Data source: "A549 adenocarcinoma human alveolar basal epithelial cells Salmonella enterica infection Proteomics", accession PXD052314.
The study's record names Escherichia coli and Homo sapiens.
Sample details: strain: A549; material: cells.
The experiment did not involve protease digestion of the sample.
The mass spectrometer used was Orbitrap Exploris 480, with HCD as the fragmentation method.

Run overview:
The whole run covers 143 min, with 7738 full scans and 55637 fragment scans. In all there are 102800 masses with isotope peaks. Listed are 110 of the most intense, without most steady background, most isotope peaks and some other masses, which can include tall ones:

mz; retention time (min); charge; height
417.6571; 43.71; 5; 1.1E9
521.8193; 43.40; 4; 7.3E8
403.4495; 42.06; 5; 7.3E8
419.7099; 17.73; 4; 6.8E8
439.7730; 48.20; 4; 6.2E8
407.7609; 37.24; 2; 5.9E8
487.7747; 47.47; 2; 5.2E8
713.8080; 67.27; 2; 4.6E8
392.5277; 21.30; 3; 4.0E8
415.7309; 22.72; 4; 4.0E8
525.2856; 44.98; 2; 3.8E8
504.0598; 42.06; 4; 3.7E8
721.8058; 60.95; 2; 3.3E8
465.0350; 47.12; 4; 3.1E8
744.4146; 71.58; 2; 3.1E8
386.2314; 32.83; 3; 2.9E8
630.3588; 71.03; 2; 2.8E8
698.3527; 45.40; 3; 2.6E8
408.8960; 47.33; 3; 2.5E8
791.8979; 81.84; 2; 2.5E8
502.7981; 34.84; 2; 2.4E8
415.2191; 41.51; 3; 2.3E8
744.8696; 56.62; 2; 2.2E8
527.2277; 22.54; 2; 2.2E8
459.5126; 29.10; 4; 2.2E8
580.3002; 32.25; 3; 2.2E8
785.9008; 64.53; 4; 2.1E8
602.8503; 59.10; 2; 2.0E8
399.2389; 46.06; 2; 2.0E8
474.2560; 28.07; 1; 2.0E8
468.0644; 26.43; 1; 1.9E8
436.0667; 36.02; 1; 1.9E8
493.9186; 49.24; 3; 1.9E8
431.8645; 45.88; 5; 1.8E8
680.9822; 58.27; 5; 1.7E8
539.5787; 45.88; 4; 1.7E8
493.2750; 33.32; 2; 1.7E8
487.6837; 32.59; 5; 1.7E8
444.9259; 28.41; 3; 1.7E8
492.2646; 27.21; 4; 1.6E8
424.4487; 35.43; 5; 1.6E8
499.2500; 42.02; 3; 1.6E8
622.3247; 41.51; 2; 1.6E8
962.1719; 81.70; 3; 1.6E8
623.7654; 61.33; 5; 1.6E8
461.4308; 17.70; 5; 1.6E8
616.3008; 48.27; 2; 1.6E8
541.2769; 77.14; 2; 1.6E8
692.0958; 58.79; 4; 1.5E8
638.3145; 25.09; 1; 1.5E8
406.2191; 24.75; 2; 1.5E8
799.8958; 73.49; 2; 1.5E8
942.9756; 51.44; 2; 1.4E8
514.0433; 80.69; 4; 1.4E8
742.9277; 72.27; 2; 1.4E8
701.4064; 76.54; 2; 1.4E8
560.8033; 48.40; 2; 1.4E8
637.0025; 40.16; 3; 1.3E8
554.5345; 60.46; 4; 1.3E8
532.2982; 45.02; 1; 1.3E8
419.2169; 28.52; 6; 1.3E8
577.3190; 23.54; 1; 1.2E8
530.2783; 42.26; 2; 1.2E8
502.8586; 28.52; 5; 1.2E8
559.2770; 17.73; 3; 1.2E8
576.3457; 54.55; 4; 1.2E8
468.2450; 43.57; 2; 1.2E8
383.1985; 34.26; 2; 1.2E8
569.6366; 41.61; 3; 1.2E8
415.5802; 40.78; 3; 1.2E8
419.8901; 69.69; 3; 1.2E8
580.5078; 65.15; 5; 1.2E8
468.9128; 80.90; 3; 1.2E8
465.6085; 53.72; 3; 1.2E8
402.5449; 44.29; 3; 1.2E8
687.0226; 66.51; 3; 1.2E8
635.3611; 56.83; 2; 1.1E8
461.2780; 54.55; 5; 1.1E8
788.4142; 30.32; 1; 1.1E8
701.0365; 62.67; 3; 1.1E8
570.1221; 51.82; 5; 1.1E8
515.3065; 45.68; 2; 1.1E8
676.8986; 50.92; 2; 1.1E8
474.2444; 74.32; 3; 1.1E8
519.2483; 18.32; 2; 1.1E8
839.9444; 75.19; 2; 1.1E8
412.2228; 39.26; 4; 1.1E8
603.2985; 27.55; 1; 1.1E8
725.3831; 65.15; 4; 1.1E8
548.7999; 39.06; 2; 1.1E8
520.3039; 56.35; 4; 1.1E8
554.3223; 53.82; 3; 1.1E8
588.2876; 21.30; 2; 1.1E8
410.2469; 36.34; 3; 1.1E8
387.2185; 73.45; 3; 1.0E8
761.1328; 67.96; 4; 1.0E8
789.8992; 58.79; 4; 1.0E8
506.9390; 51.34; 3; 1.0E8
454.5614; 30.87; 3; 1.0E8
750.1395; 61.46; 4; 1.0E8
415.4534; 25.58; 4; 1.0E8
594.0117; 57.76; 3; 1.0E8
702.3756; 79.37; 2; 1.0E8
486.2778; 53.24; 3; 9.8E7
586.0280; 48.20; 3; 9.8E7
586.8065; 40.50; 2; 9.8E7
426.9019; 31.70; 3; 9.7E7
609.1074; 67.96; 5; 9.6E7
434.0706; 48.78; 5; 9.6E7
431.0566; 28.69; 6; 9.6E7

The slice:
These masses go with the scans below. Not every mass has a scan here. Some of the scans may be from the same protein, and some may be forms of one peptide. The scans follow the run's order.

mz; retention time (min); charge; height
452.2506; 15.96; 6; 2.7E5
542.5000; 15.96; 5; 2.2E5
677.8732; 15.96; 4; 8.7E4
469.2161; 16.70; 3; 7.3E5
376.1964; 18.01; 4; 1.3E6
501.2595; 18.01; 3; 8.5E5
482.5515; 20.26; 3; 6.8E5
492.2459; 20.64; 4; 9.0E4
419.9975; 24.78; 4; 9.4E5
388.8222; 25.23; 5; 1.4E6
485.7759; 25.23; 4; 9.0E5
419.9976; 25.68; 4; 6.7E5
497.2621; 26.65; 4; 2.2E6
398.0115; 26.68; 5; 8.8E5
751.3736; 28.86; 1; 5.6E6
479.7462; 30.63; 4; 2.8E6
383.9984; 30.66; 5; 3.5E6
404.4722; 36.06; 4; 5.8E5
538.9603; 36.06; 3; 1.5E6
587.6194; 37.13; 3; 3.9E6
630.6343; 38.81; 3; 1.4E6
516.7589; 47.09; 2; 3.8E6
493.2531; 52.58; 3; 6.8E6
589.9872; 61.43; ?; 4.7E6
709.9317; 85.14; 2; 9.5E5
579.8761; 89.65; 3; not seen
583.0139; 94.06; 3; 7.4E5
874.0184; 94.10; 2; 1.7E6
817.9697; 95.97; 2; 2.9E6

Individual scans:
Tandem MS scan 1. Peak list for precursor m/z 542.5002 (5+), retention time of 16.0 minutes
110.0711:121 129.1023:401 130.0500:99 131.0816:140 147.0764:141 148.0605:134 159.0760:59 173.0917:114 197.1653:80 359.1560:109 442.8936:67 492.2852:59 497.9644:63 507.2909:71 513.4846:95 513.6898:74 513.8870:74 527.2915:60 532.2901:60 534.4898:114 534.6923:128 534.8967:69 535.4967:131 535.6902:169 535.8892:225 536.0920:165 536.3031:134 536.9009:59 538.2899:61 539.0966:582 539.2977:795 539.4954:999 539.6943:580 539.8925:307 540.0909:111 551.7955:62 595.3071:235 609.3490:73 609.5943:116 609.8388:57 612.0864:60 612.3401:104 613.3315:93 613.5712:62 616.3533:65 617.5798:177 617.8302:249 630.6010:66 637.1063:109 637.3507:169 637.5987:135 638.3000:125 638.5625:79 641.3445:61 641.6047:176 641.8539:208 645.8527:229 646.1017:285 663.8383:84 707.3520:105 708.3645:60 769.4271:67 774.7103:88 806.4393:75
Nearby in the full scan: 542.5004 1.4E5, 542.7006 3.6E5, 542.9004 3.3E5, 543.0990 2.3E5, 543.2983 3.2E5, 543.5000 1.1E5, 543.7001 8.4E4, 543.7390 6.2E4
Peptide: KIDQTQRKVVVSHSTHRTFGKQQ (90%)
From: Eukaryotic translation initiation factor 3 subunit M (EIF3M, Q7L2H7)
Explained peaks:
imm(H): 110.0711
y1-NH3: 130.0500
y1: 147.0764
y11+++: 442.8936
b13+++: 507.2909
b14+++: 536.3031
prec-NH3^5: 539.0966
prec-NH3^5 M+1: 539.2977
prec-NH3^5 M+2: 539.4954
prec-NH3^5 M+3: 539.6943
y9++: 551.7955
y10++: 595.3071
y11++: 663.8383
y12++: 707.3520
y6: 708.3645
b20+++: 769.4271

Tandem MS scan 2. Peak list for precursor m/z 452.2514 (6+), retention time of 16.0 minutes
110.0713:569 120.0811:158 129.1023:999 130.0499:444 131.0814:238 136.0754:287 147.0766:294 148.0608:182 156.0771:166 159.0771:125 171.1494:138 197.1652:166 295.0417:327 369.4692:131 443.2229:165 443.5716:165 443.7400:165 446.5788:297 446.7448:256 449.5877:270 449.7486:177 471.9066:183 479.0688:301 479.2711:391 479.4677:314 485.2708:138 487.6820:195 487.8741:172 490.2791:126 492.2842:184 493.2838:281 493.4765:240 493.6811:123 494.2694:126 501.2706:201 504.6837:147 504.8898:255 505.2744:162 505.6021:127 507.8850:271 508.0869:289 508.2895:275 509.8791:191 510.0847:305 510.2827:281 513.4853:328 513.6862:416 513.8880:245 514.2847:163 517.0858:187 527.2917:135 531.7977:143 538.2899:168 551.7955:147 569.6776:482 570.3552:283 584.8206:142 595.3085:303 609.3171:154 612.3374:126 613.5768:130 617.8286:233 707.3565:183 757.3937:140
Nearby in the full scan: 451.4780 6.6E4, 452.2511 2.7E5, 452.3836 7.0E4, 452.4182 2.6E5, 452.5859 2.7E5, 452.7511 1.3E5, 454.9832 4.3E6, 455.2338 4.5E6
Same neutral mass as scan 1, at another charge and at about the same time. The peaks in common include scan 1's y1, y9++, y10++ and y12++.
Peptide: KIDQTQRKVVVSHSTHRTFGKQQ (90%)
From: Eukaryotic translation initiation factor 3 subunit M (EIF3M, Q7L2H7)
Explained peaks:
imm(H): 110.0713
imm(F): 120.0811
y1-NH3: 130.0499
y1: 147.0766
y4-NH3: 443.2229
y12+++: 471.9066
b4: 485.2708
y8++: 501.2706
y9++: 551.7955
y10++: 595.3085
y12++: 707.3565

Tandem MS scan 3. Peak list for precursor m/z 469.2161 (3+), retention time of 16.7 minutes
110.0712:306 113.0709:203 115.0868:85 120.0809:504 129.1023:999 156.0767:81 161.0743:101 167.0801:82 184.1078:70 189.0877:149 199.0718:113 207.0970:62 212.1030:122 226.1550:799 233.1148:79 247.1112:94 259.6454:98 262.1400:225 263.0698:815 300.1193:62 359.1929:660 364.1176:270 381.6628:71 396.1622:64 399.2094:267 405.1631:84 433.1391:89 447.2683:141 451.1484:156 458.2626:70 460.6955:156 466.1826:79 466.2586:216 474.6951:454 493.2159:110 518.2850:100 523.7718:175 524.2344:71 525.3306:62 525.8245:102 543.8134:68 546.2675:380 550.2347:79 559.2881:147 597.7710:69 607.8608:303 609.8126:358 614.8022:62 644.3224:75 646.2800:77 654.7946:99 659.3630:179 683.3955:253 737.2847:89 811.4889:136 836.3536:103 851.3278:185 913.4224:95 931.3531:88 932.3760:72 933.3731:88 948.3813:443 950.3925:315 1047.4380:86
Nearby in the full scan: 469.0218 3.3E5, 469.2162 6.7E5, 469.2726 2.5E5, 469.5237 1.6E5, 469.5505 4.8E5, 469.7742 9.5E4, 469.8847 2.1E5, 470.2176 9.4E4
Peptide: PNSGHGPDGEVPKD (99%)
From: Interferon regulatory factor 3 (IRF3, Q14653)
Explained peaks:
imm(H): 110.0712
a2: 184.1078
b2: 212.1030
b5++: 247.1112
y2: 262.1400
y3: 359.1929
b8++: 381.6628
internal NSGH: 396.1622
y4: 458.2626
b10-NH3++: 466.1826
b10++: 474.6951
b5: 493.2159
b11++: 524.2344
b6: 550.2347
y12++: 597.7710
y6: 644.3224
y13-NH3++: 646.2800
y13++: 654.7946
y9: 913.4224
b10-NH3: 931.3531
b10: 948.3813
b11: 1047.4380
Likely co-fragmented peptide: NRQFLFQKKHVGRSK (4+), giving b3 399.2094, y4 447.2683, b5 659.3630, y6 683.3955, y7 811.4889

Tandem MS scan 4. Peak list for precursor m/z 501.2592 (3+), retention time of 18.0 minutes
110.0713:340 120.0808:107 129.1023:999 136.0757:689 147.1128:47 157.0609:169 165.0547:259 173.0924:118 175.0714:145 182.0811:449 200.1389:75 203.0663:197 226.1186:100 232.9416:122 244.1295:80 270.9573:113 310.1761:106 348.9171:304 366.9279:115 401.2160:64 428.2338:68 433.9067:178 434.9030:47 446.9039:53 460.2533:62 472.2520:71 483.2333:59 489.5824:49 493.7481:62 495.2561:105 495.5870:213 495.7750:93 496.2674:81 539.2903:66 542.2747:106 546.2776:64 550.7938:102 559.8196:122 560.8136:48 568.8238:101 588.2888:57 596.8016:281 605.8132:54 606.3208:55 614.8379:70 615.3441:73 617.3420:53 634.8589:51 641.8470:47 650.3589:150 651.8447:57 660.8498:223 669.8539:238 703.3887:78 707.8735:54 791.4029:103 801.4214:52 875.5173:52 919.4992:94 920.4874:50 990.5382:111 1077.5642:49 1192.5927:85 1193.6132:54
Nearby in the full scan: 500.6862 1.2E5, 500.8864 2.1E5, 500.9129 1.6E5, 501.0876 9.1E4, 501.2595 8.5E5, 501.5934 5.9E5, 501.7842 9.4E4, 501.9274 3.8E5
Peptide: SDAKKRDIYDKY (99%)
From: DnaJ homolog subfamily B member 6 (DNAJB6, O75190)
Explained peaks:
imm(Y): 136.0757
a2: 175.0714
y1: 182.0811
internal AK: 200.1389
b2: 203.0663
internal DK: 244.1295
y2: 310.1761
b7++: 401.2160
y10+++: 433.9067
y11+++: 472.2520
prec-H2O+++: 495.2561
prec-NH3+++: 495.5870
b9++: 539.2903
y8-NH3++: 542.2747
y8++: 550.7938
b10-NH3++: 588.2888
b10++: 596.8016
y9-NH3++: 606.3208
y9++: 614.8379
y9++ M+1: 615.3441
y10-NH3++: 641.8470
y10++: 650.3589
b11-H2O++: 651.8447
b11++: 660.8498
y11++: 707.8735
b7: 801.4214
b9: 1077.5642
b10: 1192.5927

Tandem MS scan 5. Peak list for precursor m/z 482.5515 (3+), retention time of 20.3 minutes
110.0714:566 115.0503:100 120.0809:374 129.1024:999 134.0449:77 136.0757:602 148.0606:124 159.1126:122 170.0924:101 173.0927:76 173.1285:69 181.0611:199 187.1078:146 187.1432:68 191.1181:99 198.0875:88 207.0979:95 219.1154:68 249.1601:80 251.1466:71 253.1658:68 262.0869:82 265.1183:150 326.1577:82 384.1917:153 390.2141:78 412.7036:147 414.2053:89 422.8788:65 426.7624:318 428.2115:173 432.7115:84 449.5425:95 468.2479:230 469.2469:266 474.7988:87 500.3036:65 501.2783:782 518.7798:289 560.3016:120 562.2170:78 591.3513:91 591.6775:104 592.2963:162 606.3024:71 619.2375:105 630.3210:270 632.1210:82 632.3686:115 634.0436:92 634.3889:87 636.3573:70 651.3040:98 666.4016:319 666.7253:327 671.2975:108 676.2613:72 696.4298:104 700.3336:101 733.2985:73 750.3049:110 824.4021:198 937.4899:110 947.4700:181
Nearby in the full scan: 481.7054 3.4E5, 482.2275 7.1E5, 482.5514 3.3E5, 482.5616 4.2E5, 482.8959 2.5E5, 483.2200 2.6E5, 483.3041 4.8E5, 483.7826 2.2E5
Peptide: GKEGLNGGGGGGSHFD (90%)
From: DnaJ homolog subfamily B member 6 (DNAJB6, O75190)
Explained peaks:
imm(H): 110.0714
imm(F): 120.0809
y1: 134.0449
b10++: 414.2053
b5-NH3: 468.2479
y5: 562.2170
y6: 619.2375
y7: 676.2613
y8: 733.2985

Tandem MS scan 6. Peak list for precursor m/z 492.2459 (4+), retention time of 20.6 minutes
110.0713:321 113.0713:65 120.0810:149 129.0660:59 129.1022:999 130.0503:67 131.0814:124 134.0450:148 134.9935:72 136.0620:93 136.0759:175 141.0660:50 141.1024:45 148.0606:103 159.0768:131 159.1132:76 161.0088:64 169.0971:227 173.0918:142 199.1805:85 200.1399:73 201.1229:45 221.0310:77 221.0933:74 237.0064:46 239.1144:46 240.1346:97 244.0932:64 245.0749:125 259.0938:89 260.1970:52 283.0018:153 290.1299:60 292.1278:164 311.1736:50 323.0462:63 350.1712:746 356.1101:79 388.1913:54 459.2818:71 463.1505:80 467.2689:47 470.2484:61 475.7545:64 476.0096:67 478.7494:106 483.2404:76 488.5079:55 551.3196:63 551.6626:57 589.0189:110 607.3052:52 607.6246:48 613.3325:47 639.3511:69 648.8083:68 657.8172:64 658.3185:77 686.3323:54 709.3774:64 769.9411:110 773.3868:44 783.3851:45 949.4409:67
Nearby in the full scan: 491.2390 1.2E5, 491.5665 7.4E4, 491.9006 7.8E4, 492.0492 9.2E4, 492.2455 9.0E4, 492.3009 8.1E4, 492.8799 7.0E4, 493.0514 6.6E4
Peptide: not identified

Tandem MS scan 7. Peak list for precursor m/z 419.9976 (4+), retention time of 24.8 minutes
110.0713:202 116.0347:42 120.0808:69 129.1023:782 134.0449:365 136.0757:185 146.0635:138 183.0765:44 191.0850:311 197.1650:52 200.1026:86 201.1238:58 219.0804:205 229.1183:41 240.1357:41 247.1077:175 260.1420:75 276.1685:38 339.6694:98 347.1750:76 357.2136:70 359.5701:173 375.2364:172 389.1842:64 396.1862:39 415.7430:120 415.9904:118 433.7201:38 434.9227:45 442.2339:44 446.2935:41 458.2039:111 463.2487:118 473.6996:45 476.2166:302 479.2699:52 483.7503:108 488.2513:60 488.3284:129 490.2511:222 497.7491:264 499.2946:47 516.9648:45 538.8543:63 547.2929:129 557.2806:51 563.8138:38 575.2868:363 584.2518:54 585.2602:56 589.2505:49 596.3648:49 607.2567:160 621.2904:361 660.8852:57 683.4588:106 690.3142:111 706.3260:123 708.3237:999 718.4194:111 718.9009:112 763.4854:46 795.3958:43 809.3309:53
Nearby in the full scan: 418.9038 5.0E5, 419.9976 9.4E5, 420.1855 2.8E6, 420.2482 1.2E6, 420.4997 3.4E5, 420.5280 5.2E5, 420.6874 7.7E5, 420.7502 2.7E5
Peptide: KIDEDGKKFKIVRT (90%)
From: Eukaryotic translation initiation factor 3 subunit G (EIF3G, O75821)
Explained peaks:
imm(F): 120.0808
y2: 276.1685
b3: 357.2136
y9+++: 359.5701
y3: 375.2364
prec-NH3++++: 415.7430
prec-NH3++++ M+1: 415.9904
b11+++: 434.9227
y7++: 446.2935
y12+++: 479.2699
y4: 488.3284
y13+++: 516.9648
y9++: 538.8543
b5-NH3: 584.2518
y10++: 596.3648
y11++: 660.8852
y6: 763.4854

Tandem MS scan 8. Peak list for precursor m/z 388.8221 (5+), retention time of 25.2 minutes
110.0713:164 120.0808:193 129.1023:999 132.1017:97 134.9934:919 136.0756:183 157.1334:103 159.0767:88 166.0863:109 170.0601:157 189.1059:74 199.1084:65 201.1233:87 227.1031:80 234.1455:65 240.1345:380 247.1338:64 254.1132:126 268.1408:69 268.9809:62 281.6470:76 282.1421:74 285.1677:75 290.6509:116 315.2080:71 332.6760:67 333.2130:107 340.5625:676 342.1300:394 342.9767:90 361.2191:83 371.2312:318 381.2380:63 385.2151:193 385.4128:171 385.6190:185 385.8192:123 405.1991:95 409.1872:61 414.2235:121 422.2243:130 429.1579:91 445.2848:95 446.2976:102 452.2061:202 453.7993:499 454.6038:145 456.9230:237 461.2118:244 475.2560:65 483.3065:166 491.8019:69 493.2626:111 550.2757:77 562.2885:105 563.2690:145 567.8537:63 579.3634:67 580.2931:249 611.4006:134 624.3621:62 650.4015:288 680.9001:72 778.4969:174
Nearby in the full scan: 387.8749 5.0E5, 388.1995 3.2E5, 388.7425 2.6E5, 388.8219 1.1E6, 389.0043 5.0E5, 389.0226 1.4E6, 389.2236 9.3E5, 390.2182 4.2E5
Peptide: QRHASPEDIKKAYRKL (99%)
From: DnaJ homolog subfamily B member 6 (DNAJB6, O75190)
Explained peaks:
imm(H): 110.0713
y1: 132.1017
imm(Y): 136.0756
internal AS: 159.0767
internal PE-CO: 199.1084
internal PE: 227.1031
b4++: 247.1338
b2-NH3: 268.1408
b5-H2O++: 281.6470
b5-NH3++: 282.1421
b2: 285.1677
b5++: 290.6509
y8+++: 340.5625
internal PED: 342.1300
y6-NH3++: 381.2380
prec-H2O^5: 385.2151
prec-NH3^5: 385.4128
b3-NH3: 405.1991
b3: 422.2243
internal SPED: 429.1579
y7-NH3++: 445.2848
b8-H2O++: 452.2061
y7++: 453.7993
b8++: 461.2118
b4-H2O: 475.2560
b4: 493.2626
b5-H2O: 562.2885
b5-NH3: 563.2690
y9++: 567.8537
y4: 579.3634
b5: 580.2931
y5: 650.4015
y11++: 680.9001
y6: 778.4969

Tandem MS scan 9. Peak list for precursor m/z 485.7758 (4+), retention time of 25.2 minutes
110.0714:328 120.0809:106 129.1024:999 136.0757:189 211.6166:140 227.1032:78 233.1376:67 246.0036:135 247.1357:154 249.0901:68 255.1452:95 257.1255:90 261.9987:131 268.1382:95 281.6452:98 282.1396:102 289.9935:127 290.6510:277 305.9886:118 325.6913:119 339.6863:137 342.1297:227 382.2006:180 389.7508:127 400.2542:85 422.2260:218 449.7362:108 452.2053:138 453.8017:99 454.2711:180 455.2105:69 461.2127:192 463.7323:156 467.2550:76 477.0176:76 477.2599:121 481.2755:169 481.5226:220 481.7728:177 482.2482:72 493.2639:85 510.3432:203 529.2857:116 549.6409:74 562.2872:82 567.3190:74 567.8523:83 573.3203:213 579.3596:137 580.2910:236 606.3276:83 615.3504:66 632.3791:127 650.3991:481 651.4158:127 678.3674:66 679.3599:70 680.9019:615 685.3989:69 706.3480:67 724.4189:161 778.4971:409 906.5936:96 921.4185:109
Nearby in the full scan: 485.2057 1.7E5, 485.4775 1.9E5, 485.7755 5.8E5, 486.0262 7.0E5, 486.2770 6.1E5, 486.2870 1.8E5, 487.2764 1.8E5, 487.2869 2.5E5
The same neutral mass as scan 8, in a different charge state and at about the same time. Shared peaks include scan 8's b5++, b8++, y4, y5, y6, y7++, y9++ and y11++.
Peptide: QRHASPEDIKKAYRKL (99%)
From: DnaJ homolog subfamily B member 6 (DNAJB6, O75190)
Explained peaks:
imm(H): 110.0714
imm(Y): 136.0757
b3++: 211.6166
internal PE: 227.1032
b4++: 247.1357
b2-NH3: 268.1382
b5-H2O++: 281.6452
b5-NH3++: 282.1396
b5++: 290.6510
internal PED: 342.1297
y6++: 389.7508
b3: 422.2260
b8-H2O++: 452.2053
y7++: 453.8017
y11+++: 454.2711
internal PEDI: 455.2105
b8++: 461.2127
prec-H2O++++: 481.2755
prec-NH3++++: 481.5226
prec-NH3++++ M+1: 481.7728
b4: 493.2639
y8++: 510.3432
b5-H2O: 562.2872
y9++: 567.8523
y4: 579.3596
b5: 580.2910
y10++: 632.3791
y5: 650.3991
y11++: 680.9019
y12++: 724.4189
y6: 778.4971
y7: 906.5936
b8: 921.4185

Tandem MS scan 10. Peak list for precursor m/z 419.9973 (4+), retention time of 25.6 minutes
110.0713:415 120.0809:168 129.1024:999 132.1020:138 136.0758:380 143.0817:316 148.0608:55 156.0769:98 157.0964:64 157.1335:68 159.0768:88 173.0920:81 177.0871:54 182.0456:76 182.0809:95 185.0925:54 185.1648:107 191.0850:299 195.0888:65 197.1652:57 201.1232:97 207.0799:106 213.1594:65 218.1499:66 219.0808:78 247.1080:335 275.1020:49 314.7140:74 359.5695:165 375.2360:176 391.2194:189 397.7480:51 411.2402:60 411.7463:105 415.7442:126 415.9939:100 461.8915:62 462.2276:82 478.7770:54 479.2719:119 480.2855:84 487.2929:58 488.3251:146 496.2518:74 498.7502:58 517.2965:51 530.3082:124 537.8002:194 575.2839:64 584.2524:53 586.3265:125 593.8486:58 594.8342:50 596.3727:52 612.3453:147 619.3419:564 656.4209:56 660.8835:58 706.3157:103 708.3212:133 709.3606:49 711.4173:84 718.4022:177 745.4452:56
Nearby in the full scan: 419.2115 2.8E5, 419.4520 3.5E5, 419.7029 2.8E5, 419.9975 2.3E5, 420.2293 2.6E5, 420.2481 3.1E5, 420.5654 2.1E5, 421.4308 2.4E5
Same precursor as scan 7. Shared peaks include scan 7's y3, y4, y9+++, y10++, y11++ and y12+++.
Peptide: KIDEDGKKFKIVRT (90%)
From: Eukaryotic translation initiation factor 3 subunit G (EIF3G, O75821)
Explained peaks:
imm(F): 120.0809
y9+++: 359.5695
y3: 375.2360
prec-NH3++++: 415.7442
prec-NH3++++ M+1: 415.9939
y12+++: 479.2719
y4: 488.3251
b5-NH3: 584.2524
b10-H2O++: 586.3265
y10++: 596.3727
y11++: 660.8835
y12++: 718.4022

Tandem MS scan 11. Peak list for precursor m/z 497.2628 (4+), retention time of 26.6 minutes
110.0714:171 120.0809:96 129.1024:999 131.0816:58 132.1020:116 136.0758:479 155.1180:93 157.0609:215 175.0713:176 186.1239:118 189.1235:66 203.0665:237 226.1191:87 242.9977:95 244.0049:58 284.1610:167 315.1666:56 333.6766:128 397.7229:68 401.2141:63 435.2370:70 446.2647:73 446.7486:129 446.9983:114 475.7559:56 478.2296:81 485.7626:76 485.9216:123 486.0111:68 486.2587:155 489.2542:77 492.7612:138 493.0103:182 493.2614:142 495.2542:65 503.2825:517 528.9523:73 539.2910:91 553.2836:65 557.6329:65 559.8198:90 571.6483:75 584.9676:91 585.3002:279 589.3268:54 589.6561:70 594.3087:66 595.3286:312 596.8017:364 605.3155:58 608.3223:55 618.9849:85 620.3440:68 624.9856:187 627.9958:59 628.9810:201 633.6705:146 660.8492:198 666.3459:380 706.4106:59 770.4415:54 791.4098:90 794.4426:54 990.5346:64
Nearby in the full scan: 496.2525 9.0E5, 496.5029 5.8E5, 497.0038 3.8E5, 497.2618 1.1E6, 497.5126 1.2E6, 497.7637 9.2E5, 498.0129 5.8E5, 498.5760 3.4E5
Compared with scan 4, this peptide measures about 484.27 Da heavier. The peaks in common include that scan's b2, b7++, b9++, b10++ and b11++. Shifted by that mass, divided by the ion's charge: scan 4's y1 to 666.3459 (y6 here), y2 to 794.4426 (y7 here), y10+++ to 595.3286 (y15+++ here), y11+++ to 633.6705 (y16+++ here).
Peptide: SDAKKRDIYDKYGKEGL (99%)
From: DnaJ homolog subfamily B member 6 (DNAJB6, O75190)
Explained peaks:
y1: 132.1020
imm(Y): 136.0758
a2: 175.0713
internal GK: 186.1239
y2: 189.1235
b2: 203.0665
internal DAK: 315.1666
y6++: 333.6766
y7++: 397.7229
b7++: 401.2141
y4: 446.2647
y15++++: 446.7486
y15++++ M+1: 446.9983
internal YGKE: 478.2296
prec-H2O++++: 492.7612
prec-NH3++++: 493.0103
prec-NH3++++ M+1: 493.2614
b12+++: 495.2542
y5: 503.2825
y13+++: 528.9523
b9++: 539.2910
y14+++: 571.6483
y15+++: 595.3286
b10++: 596.8017
b16+++: 618.9849
y16+++: 633.6705
b11++: 660.8492
y6: 666.3459
y7: 794.4426

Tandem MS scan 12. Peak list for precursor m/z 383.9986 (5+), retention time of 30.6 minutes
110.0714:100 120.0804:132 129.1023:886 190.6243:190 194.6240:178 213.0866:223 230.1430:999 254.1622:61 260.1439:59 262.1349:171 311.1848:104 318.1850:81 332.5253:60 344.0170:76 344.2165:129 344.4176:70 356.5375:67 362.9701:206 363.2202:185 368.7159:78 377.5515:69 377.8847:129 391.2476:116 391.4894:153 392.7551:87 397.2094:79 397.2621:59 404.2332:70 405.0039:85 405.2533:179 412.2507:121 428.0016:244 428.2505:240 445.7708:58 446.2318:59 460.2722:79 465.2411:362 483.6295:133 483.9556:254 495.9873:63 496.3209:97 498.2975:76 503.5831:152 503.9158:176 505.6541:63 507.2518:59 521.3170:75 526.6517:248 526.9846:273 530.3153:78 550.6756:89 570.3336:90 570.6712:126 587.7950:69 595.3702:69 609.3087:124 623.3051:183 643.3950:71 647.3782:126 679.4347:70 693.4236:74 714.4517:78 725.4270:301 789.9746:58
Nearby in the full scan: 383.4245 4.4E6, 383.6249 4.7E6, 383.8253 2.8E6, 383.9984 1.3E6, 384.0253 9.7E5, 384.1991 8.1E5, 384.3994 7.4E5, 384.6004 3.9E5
Peptide: PRGPDGFSRGFAPDGRRA (99%)
From: Gem-associated protein 7 (GEMIN7, Q9H840)
Explained peaks:
imm(F): 120.0804
y4++: 230.1430
b2: 254.1622
b5++: 262.1349
b3: 311.1848
y11+++: 397.2094
y12+++: 446.2318
y13+++: 465.2411
y14+++: 503.5831
y14+++ M+1: 503.9158
b11++: 587.7950
b12++: 623.3051

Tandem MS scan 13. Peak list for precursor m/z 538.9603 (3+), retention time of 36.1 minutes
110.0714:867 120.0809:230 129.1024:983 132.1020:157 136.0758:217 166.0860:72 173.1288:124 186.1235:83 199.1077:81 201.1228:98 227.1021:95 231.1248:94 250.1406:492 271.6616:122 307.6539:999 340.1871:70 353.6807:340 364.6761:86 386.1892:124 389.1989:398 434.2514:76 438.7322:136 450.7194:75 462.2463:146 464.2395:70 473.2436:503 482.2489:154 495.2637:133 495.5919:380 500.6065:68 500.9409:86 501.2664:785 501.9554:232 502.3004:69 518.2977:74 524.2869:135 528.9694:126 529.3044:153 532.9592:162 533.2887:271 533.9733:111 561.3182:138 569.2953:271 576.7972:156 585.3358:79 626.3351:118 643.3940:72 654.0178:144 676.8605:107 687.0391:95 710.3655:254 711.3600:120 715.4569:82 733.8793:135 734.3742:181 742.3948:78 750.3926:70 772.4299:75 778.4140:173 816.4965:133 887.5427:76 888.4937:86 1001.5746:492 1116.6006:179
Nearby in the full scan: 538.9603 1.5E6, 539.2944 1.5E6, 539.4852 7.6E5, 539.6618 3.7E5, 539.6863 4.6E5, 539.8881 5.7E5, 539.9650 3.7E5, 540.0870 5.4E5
Peptide: RRADDNATIRVTNL (90%)
From: Eukaryotic translation initiation factor 3 subunit G (EIF3G, O75821)
Explained peaks:
y1: 132.1020
b4++: 250.1406
b5++: 307.6539
b6++: 364.6761
b8++: 450.7194
b4-NH3: 482.2489
prec-H2O+++: 532.9592
prec-NH3+++: 533.2887
b10-NH3++: 576.7972
y5-NH3: 585.3358
b11-NH3++: 626.3351
b12-NH3++: 676.8605
b13-NH3++: 733.8793
b13-NH3++ M+1: 734.3742
b13++: 742.3948
y7: 816.4965
y9: 1001.5746
y10: 1116.6006

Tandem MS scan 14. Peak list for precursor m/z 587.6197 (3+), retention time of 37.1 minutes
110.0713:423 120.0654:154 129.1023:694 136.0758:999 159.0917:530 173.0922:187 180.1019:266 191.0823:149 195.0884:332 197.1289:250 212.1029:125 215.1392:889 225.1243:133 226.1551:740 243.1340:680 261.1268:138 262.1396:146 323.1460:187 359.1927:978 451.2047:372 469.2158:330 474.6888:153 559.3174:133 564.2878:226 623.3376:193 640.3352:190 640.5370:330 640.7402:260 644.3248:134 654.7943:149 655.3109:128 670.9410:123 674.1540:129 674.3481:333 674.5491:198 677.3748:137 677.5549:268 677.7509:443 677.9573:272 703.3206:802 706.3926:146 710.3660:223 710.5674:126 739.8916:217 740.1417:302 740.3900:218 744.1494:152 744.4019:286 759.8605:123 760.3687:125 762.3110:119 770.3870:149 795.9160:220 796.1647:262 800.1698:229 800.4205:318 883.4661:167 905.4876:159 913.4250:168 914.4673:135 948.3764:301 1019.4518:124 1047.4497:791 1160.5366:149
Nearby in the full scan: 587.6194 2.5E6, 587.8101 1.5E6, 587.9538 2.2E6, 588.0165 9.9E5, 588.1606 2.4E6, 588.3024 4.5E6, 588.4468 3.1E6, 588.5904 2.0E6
Compared with scan 3, the neutral mass is about 355.21 Da heavier. Shared peaks include that scan's y2, y3, y6, y9 and y13++.
Peptide: ELLPNSGHGPDGEVPKD (90%)
From: Interferon regulatory factor 3 (IRF3, Q14653)
Explained peaks:
imm(H): 110.0713
y3++: 180.1019
a2: 215.1392
b2-H2O: 225.1243
b2: 243.1340
y2: 262.1396
y3: 359.1927
y14+++: 469.2158
y6: 644.3248
y13++: 654.7943
y14++: 703.3206
y15++: 759.8605
y15++ M+1: 760.3687
y9: 913.4250

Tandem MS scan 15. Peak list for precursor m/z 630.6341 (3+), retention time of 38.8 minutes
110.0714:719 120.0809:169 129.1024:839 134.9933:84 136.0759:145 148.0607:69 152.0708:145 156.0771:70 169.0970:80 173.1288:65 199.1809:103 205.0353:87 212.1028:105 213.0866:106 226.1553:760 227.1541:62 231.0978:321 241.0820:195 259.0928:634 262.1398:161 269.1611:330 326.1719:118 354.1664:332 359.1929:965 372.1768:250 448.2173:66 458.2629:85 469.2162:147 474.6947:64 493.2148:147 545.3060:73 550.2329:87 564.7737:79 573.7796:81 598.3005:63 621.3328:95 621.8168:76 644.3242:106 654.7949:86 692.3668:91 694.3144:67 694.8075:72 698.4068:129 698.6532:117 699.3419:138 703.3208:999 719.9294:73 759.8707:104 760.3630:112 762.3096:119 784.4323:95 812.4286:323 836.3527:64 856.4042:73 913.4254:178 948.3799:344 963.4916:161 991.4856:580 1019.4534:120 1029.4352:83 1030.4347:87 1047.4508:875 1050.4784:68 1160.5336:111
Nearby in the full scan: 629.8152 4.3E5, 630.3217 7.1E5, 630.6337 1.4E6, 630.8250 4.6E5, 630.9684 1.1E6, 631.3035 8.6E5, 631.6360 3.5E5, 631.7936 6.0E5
Relative to scan 14, the neutral mass is about 129.04 Da heavier. The peaks in common include that scan's y2, y3, y6, y9, y13++ and y14++. Moved by the same mass: that scan's b2 to 372.1768 (b3 here).
Peptide: EELLPNSGHGPDGEVPKD (99%)
From: Interferon regulatory factor 3 (IRF3, Q14653)
Explained peaks:
imm(H): 110.0714
internal PN: 212.1028
internal PD: 213.0866
internal PK: 226.1553
a2: 231.0978
b2-H2O: 241.0820
b2: 259.0928
y2: 262.1398
internal EVP: 326.1719
b3-H2O: 354.1664
y3: 359.1929
b3: 372.1768
y4: 458.2629
internal PNSGH: 493.2148
internal PNSGHG: 550.2329
y6: 644.3242
y13++: 654.7949
y14-H2O++: 694.3144
y14-NH3++: 694.8075
y14++: 703.3208
y8: 856.4042
y9: 913.4254
y10: 1050.4784

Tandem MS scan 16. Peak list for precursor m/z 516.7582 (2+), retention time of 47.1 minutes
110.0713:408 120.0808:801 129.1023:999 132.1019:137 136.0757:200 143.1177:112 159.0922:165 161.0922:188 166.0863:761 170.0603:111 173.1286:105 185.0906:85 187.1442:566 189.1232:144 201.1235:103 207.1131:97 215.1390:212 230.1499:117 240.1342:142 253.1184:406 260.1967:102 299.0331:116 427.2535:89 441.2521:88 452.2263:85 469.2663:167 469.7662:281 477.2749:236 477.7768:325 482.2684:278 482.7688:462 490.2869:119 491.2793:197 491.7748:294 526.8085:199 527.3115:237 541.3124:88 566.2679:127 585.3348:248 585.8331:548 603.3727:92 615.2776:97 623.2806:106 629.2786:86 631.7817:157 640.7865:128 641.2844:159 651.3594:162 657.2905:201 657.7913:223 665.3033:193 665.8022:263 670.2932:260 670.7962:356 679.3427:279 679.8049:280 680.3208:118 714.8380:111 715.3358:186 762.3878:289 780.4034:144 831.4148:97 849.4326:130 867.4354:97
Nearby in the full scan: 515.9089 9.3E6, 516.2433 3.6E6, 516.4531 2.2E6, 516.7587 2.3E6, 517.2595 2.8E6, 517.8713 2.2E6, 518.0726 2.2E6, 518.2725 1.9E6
Peptide: GSLGHGGLTSF (99%)
From: DnaJ homolog subfamily B member 6 (DNAJB6, O75190)
Explained peaks:
imm(H): 110.0713
imm(F): 120.0808
y1: 166.0863
a3: 230.1499
b3-H2O: 240.1342
y2: 253.1184
b5: 452.2263
b7: 566.2679
b9-H2O: 762.3878
b9: 780.4034
b10-H2O: 849.4326
b10: 867.4354

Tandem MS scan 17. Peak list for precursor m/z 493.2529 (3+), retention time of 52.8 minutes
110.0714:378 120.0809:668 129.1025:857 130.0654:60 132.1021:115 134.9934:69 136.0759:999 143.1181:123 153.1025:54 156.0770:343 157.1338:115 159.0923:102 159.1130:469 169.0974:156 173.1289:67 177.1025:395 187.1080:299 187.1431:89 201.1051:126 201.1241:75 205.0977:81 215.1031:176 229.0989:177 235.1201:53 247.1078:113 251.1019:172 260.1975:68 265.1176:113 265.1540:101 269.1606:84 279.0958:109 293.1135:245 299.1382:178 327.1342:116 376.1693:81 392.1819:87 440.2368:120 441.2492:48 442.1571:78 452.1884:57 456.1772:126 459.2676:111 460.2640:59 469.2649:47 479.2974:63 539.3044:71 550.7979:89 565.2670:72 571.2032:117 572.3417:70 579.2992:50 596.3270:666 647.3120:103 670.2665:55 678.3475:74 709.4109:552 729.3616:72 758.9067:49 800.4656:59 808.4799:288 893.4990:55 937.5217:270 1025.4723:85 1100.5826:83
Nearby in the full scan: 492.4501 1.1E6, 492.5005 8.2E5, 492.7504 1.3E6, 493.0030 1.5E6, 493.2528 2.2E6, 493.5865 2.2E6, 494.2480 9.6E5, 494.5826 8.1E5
Peptide: VDYYEVLGVQRH (99%)
From: DnaJ homolog subfamily B member 6 (DNAJB6, O75190)
Explained peaks:
imm(H): 110.0714
imm(Y): 136.0759
y1: 156.0770
a2: 187.1080
b2: 215.1031
internal DY-CO: 251.1019
internal YE-CO: 265.1176
internal DY: 279.0958
internal YE: 293.1135
internal YY-CO: 299.1382
internal YY: 327.1342
internal YEV: 392.1819
y3: 440.2368
internal YYE: 456.1772
y8-H2O++: 460.2640
y8++: 469.2649
y4: 539.3044
y9++: 550.7979
internal DYYE: 571.2032
y5-NH3: 579.2992
y5: 596.3270
b5: 670.2665
y6: 709.4109
y7: 808.4799
y8: 937.5217
y9: 1100.5826

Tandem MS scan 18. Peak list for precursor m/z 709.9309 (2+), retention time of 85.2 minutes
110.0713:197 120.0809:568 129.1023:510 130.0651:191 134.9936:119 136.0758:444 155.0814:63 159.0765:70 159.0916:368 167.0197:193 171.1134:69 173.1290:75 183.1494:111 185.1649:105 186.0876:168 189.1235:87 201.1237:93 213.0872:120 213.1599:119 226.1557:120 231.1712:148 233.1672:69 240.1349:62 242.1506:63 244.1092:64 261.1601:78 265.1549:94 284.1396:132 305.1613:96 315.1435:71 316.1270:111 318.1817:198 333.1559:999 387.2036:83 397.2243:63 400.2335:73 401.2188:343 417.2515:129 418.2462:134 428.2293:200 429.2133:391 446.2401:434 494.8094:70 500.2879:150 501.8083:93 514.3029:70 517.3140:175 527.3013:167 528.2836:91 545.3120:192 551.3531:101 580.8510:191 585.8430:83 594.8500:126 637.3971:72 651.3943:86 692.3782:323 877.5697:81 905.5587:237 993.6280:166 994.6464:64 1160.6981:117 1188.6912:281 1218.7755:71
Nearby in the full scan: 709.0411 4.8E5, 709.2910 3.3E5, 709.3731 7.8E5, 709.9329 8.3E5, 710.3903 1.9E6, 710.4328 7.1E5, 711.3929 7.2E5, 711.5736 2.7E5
Peptide: (ac)-GTPKPRILPWLV (90%)
From: Interferon regulatory factor 3 (IRF3, Q14653)
Explained peaks:
imm(W): 159.0916
y2-H2O: 213.1599
y2: 231.1712
y3: 417.2515
b9++: 501.8083
y4: 514.3029
b10-H2O++: 585.8430
b10++: 594.8500
b11++: 651.3943
a8: 877.5697
b8: 905.5587
y8: 993.6280
a10: 1160.6981
b10: 1188.6912
y10: 1218.7755

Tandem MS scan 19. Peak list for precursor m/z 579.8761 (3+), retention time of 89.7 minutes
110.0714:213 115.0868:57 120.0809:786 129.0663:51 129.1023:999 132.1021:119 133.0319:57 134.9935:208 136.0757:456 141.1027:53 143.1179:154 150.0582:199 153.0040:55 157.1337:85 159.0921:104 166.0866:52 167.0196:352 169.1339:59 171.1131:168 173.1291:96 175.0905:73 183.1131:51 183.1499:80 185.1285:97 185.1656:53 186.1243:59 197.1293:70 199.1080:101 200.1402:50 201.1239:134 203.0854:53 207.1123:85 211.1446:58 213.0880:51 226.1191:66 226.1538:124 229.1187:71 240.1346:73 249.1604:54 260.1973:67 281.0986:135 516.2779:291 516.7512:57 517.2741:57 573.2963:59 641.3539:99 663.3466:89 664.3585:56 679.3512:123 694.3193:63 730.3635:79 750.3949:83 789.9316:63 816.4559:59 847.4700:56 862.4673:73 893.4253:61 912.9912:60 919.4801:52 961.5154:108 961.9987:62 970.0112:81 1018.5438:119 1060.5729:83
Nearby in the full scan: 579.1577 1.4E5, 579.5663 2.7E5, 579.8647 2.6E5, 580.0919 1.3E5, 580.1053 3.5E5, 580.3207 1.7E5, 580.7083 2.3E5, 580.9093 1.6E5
Peptide: none found

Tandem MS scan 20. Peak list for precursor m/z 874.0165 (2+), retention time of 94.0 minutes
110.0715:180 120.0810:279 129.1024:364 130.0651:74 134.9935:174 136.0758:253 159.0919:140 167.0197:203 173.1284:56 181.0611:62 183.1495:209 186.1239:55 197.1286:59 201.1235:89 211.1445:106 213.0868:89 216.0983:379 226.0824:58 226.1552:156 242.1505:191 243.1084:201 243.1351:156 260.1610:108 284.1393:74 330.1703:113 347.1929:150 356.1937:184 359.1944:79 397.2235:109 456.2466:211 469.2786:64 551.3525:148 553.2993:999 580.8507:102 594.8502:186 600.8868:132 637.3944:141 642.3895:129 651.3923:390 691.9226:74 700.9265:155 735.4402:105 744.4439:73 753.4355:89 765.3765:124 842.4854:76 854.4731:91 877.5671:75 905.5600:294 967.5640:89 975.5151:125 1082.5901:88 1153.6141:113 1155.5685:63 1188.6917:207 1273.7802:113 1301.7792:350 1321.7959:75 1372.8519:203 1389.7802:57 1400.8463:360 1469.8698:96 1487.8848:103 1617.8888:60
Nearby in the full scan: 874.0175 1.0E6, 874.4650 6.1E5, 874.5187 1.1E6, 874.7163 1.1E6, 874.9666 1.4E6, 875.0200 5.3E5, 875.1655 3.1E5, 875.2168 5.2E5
Against scan 18, the neutral mass is about 328.17 Da heavier. The peaks in common include scan 18's b8, b10, b10++ and b11++. Shifted by that mass: that scan's y4 to 842.4854 (y7 here), y8 to 1321.7959 (y11 here).
Peptide: (ac)-GTPKPRILPWLVSQL (90%)
From: Interferon regulatory factor 3 (IRF3, Q14653)
Explained peaks:
imm(W): 159.0919
y2-H2O: 242.1505
y2-NH3: 243.1351
y2: 260.1610
y3-NH3: 330.1703
y3: 347.1929
internal LPW: 397.2235
b10++: 594.8502
b11-H2O++: 642.3895
b11++: 651.3923
b12-H2O++: 691.9226
b12++: 700.9265
b13-H2O++: 735.4402
b13++: 744.4439
y7: 842.4854
a8: 877.5671
b8: 905.5600
b10: 1188.6917
a11: 1273.7802
b11: 1301.7792
y11: 1321.7959
a12: 1372.8519
b12: 1400.8463
b13-H2O: 1469.8698
b13: 1487.8848

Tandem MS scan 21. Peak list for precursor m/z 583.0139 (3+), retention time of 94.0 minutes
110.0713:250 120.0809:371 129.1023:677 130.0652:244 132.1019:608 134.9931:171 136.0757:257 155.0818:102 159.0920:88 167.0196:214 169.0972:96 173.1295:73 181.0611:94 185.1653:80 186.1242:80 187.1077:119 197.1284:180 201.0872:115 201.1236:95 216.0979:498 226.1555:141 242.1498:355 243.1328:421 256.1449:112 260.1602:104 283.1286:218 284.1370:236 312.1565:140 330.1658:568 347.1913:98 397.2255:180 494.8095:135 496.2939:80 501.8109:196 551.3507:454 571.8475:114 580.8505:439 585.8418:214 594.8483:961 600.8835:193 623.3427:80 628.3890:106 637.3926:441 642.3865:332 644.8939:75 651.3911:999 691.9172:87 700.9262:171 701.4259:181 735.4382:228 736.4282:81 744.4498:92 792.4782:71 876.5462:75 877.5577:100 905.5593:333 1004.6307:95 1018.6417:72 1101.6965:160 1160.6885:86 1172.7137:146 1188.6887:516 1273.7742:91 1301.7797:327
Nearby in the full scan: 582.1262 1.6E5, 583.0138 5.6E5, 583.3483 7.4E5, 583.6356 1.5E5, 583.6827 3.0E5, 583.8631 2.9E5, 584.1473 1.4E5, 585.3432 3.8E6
The same neutral mass as scan 20, in a different charge state and at about the same time. Shared peaks include scan 20's b10, b10++, b11, b11++, b12++, b13++, y2 and y3.
Peptide: (ac)-GTPKPRILPWLVSQL (99%)
From: Interferon regulatory factor 3 (IRF3, Q14653)
Explained peaks:
y1: 132.1019
imm(W): 159.0920
internal VS-H2O: 169.0972
internal VS: 187.1077
b2: 201.0872
internal SQ: 216.0979
internal PK: 226.1555
y2-H2O: 242.1498
y2-NH3: 243.1328
y2: 260.1602
y3-NH3: 330.1658
y3: 347.1913
internal LPW: 397.2255
internal PWLV: 496.2939
b9++: 501.8109
b10-H2O++: 585.8418
b10++: 594.8483
b11-H2O++: 642.3865
b11++: 651.3911
b12-H2O++: 691.9172
b12++: 700.9262
b12++ M+1: 701.4259
b13-H2O++: 735.4382
b13++: 744.4498
b7: 792.4782
a8: 877.5577
b8: 905.5593
a10: 1160.6885
b10: 1188.6887
a11: 1273.7742
b11: 1301.7797

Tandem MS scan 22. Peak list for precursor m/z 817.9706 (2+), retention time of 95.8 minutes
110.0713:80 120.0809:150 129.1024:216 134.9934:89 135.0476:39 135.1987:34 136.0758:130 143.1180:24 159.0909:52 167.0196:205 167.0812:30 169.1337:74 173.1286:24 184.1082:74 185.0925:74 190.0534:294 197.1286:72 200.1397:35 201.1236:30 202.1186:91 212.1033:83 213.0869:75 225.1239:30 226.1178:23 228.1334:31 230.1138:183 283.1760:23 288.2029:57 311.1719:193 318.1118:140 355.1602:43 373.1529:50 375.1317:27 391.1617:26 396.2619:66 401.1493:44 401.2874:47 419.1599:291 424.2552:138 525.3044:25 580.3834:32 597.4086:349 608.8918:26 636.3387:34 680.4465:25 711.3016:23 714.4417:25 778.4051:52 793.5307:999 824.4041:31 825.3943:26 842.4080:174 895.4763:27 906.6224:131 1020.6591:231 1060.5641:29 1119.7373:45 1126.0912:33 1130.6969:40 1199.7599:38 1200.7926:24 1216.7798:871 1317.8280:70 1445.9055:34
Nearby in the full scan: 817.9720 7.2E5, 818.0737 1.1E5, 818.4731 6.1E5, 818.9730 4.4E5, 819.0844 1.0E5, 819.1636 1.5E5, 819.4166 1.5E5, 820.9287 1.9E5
Peptide: (ac)-M(ox)QTPVNIPVPVLRL (99%)
From: Gem-associated protein 7 (GEMIN7, Q9H840)
Explained peaks:
internal PV-CO: 169.1337
b1: 190.0534
internal PV: 197.1286
internal NI-CO: 200.1397
internal QT-CO: 202.1186
internal QT-H2O: 212.1033
internal NI: 228.1334
internal QT: 230.1138
y2: 288.2029
internal PVN: 311.1719
b2: 318.1118
b3-CH4SO: 355.1602
a3: 391.1617
b3-H2O: 401.1493
y3: 401.2874
b3: 419.1599
internal PVNI: 424.2552
y5-NH3: 580.3834
y5: 597.4086
y11++: 608.8918
y13-H2O++: 714.4417
b7-CH4SO: 778.4051
y7: 793.5307
b7-H2O: 824.4041
b7: 842.4080
y8: 906.6224
y9: 1020.6591
y11-NH3: 1199.7599
y11: 1216.7798
y12: 1317.8280

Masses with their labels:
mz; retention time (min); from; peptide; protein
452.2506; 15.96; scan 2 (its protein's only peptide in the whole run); KIDQTQRKVVVSHSTHRTFGKQQ; EIF3M (rests on one peptide)
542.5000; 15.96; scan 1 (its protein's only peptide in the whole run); KIDQTQRKVVVSHSTHRTFGKQQ; EIF3M (rests on one peptide)
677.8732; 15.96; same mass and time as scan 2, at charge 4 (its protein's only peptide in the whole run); KIDQTQRKVVVSHSTHRTFGKQQ; EIF3M (rests on one peptide)
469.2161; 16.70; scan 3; PNSGHGPDGEVPKD; IRF3
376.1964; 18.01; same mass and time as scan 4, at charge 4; SDAKKRDIYDKY; DNAJB6
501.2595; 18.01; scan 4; SDAKKRDIYDKY; DNAJB6
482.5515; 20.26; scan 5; GKEGLNGGGGGGSHFD; DNAJB6
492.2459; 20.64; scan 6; unknown; -
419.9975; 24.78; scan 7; KIDEDGKKFKIVRT; EIF3G
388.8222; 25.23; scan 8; QRHASPEDIKKAYRKL; DNAJB6
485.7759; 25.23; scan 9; QRHASPEDIKKAYRKL; DNAJB6
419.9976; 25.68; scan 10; KIDEDGKKFKIVRT; EIF3G
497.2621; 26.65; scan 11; SDAKKRDIYDKYGKEGL; DNAJB6
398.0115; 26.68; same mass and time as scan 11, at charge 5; SDAKKRDIYDKYGKEGL; DNAJB6
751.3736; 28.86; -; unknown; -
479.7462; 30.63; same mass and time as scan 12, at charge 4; PRGPDGFSRGFAPDGRRA; GEMIN7
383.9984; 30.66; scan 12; PRGPDGFSRGFAPDGRRA; GEMIN7
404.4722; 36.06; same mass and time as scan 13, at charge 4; RRADDNATIRVTNL; EIF3G
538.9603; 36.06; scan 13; RRADDNATIRVTNL; EIF3G
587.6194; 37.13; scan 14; ELLPNSGHGPDGEVPKD; IRF3
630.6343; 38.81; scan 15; EELLPNSGHGPDGEVPKD; IRF3
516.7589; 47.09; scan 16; GSLGHGGLTSF; DNAJB6
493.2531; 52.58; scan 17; VDYYEVLGVQRH; DNAJB6
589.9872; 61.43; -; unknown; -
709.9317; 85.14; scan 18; (ac)-GTPKPRILPWLV; IRF3
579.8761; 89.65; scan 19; unknown; -
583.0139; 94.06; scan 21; (ac)-GTPKPRILPWLVSQL; IRF3
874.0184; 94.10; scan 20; (ac)-GTPKPRILPWLVSQL; IRF3
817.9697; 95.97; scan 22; (ac)-M(ox)QTPVNIPVPVLRL; GEMIN7

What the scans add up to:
- Scans 3, 14, 15, 18, 20 and 21: 5 peptides of Interferon regulatory factor 3 (IRF3, Q14653). These scans cover residues 2-16 and 297-314 of its 427 residues.
- Scans 4, 5, 8, 9, 11, 16 and 17: 6 peptides of DnaJ homolog subfamily B member 6 (DNAJB6, O75190). These scans cover residues 2-26, 57-84 and 165-175 of its 326 residues.
- Scans 7, 10 and 13: 2 peptides of Eukaryotic translation initiation factor 3 subunit G (EIF3G, O75821). These scans cover residues 71-84 and 233-246 of its 320 residues.
- Scans 12 and 22: 2 peptides of Gem-associated protein 7 (GEMIN7, Q9H840). These scans cover residues 1-32 of its 131 residues.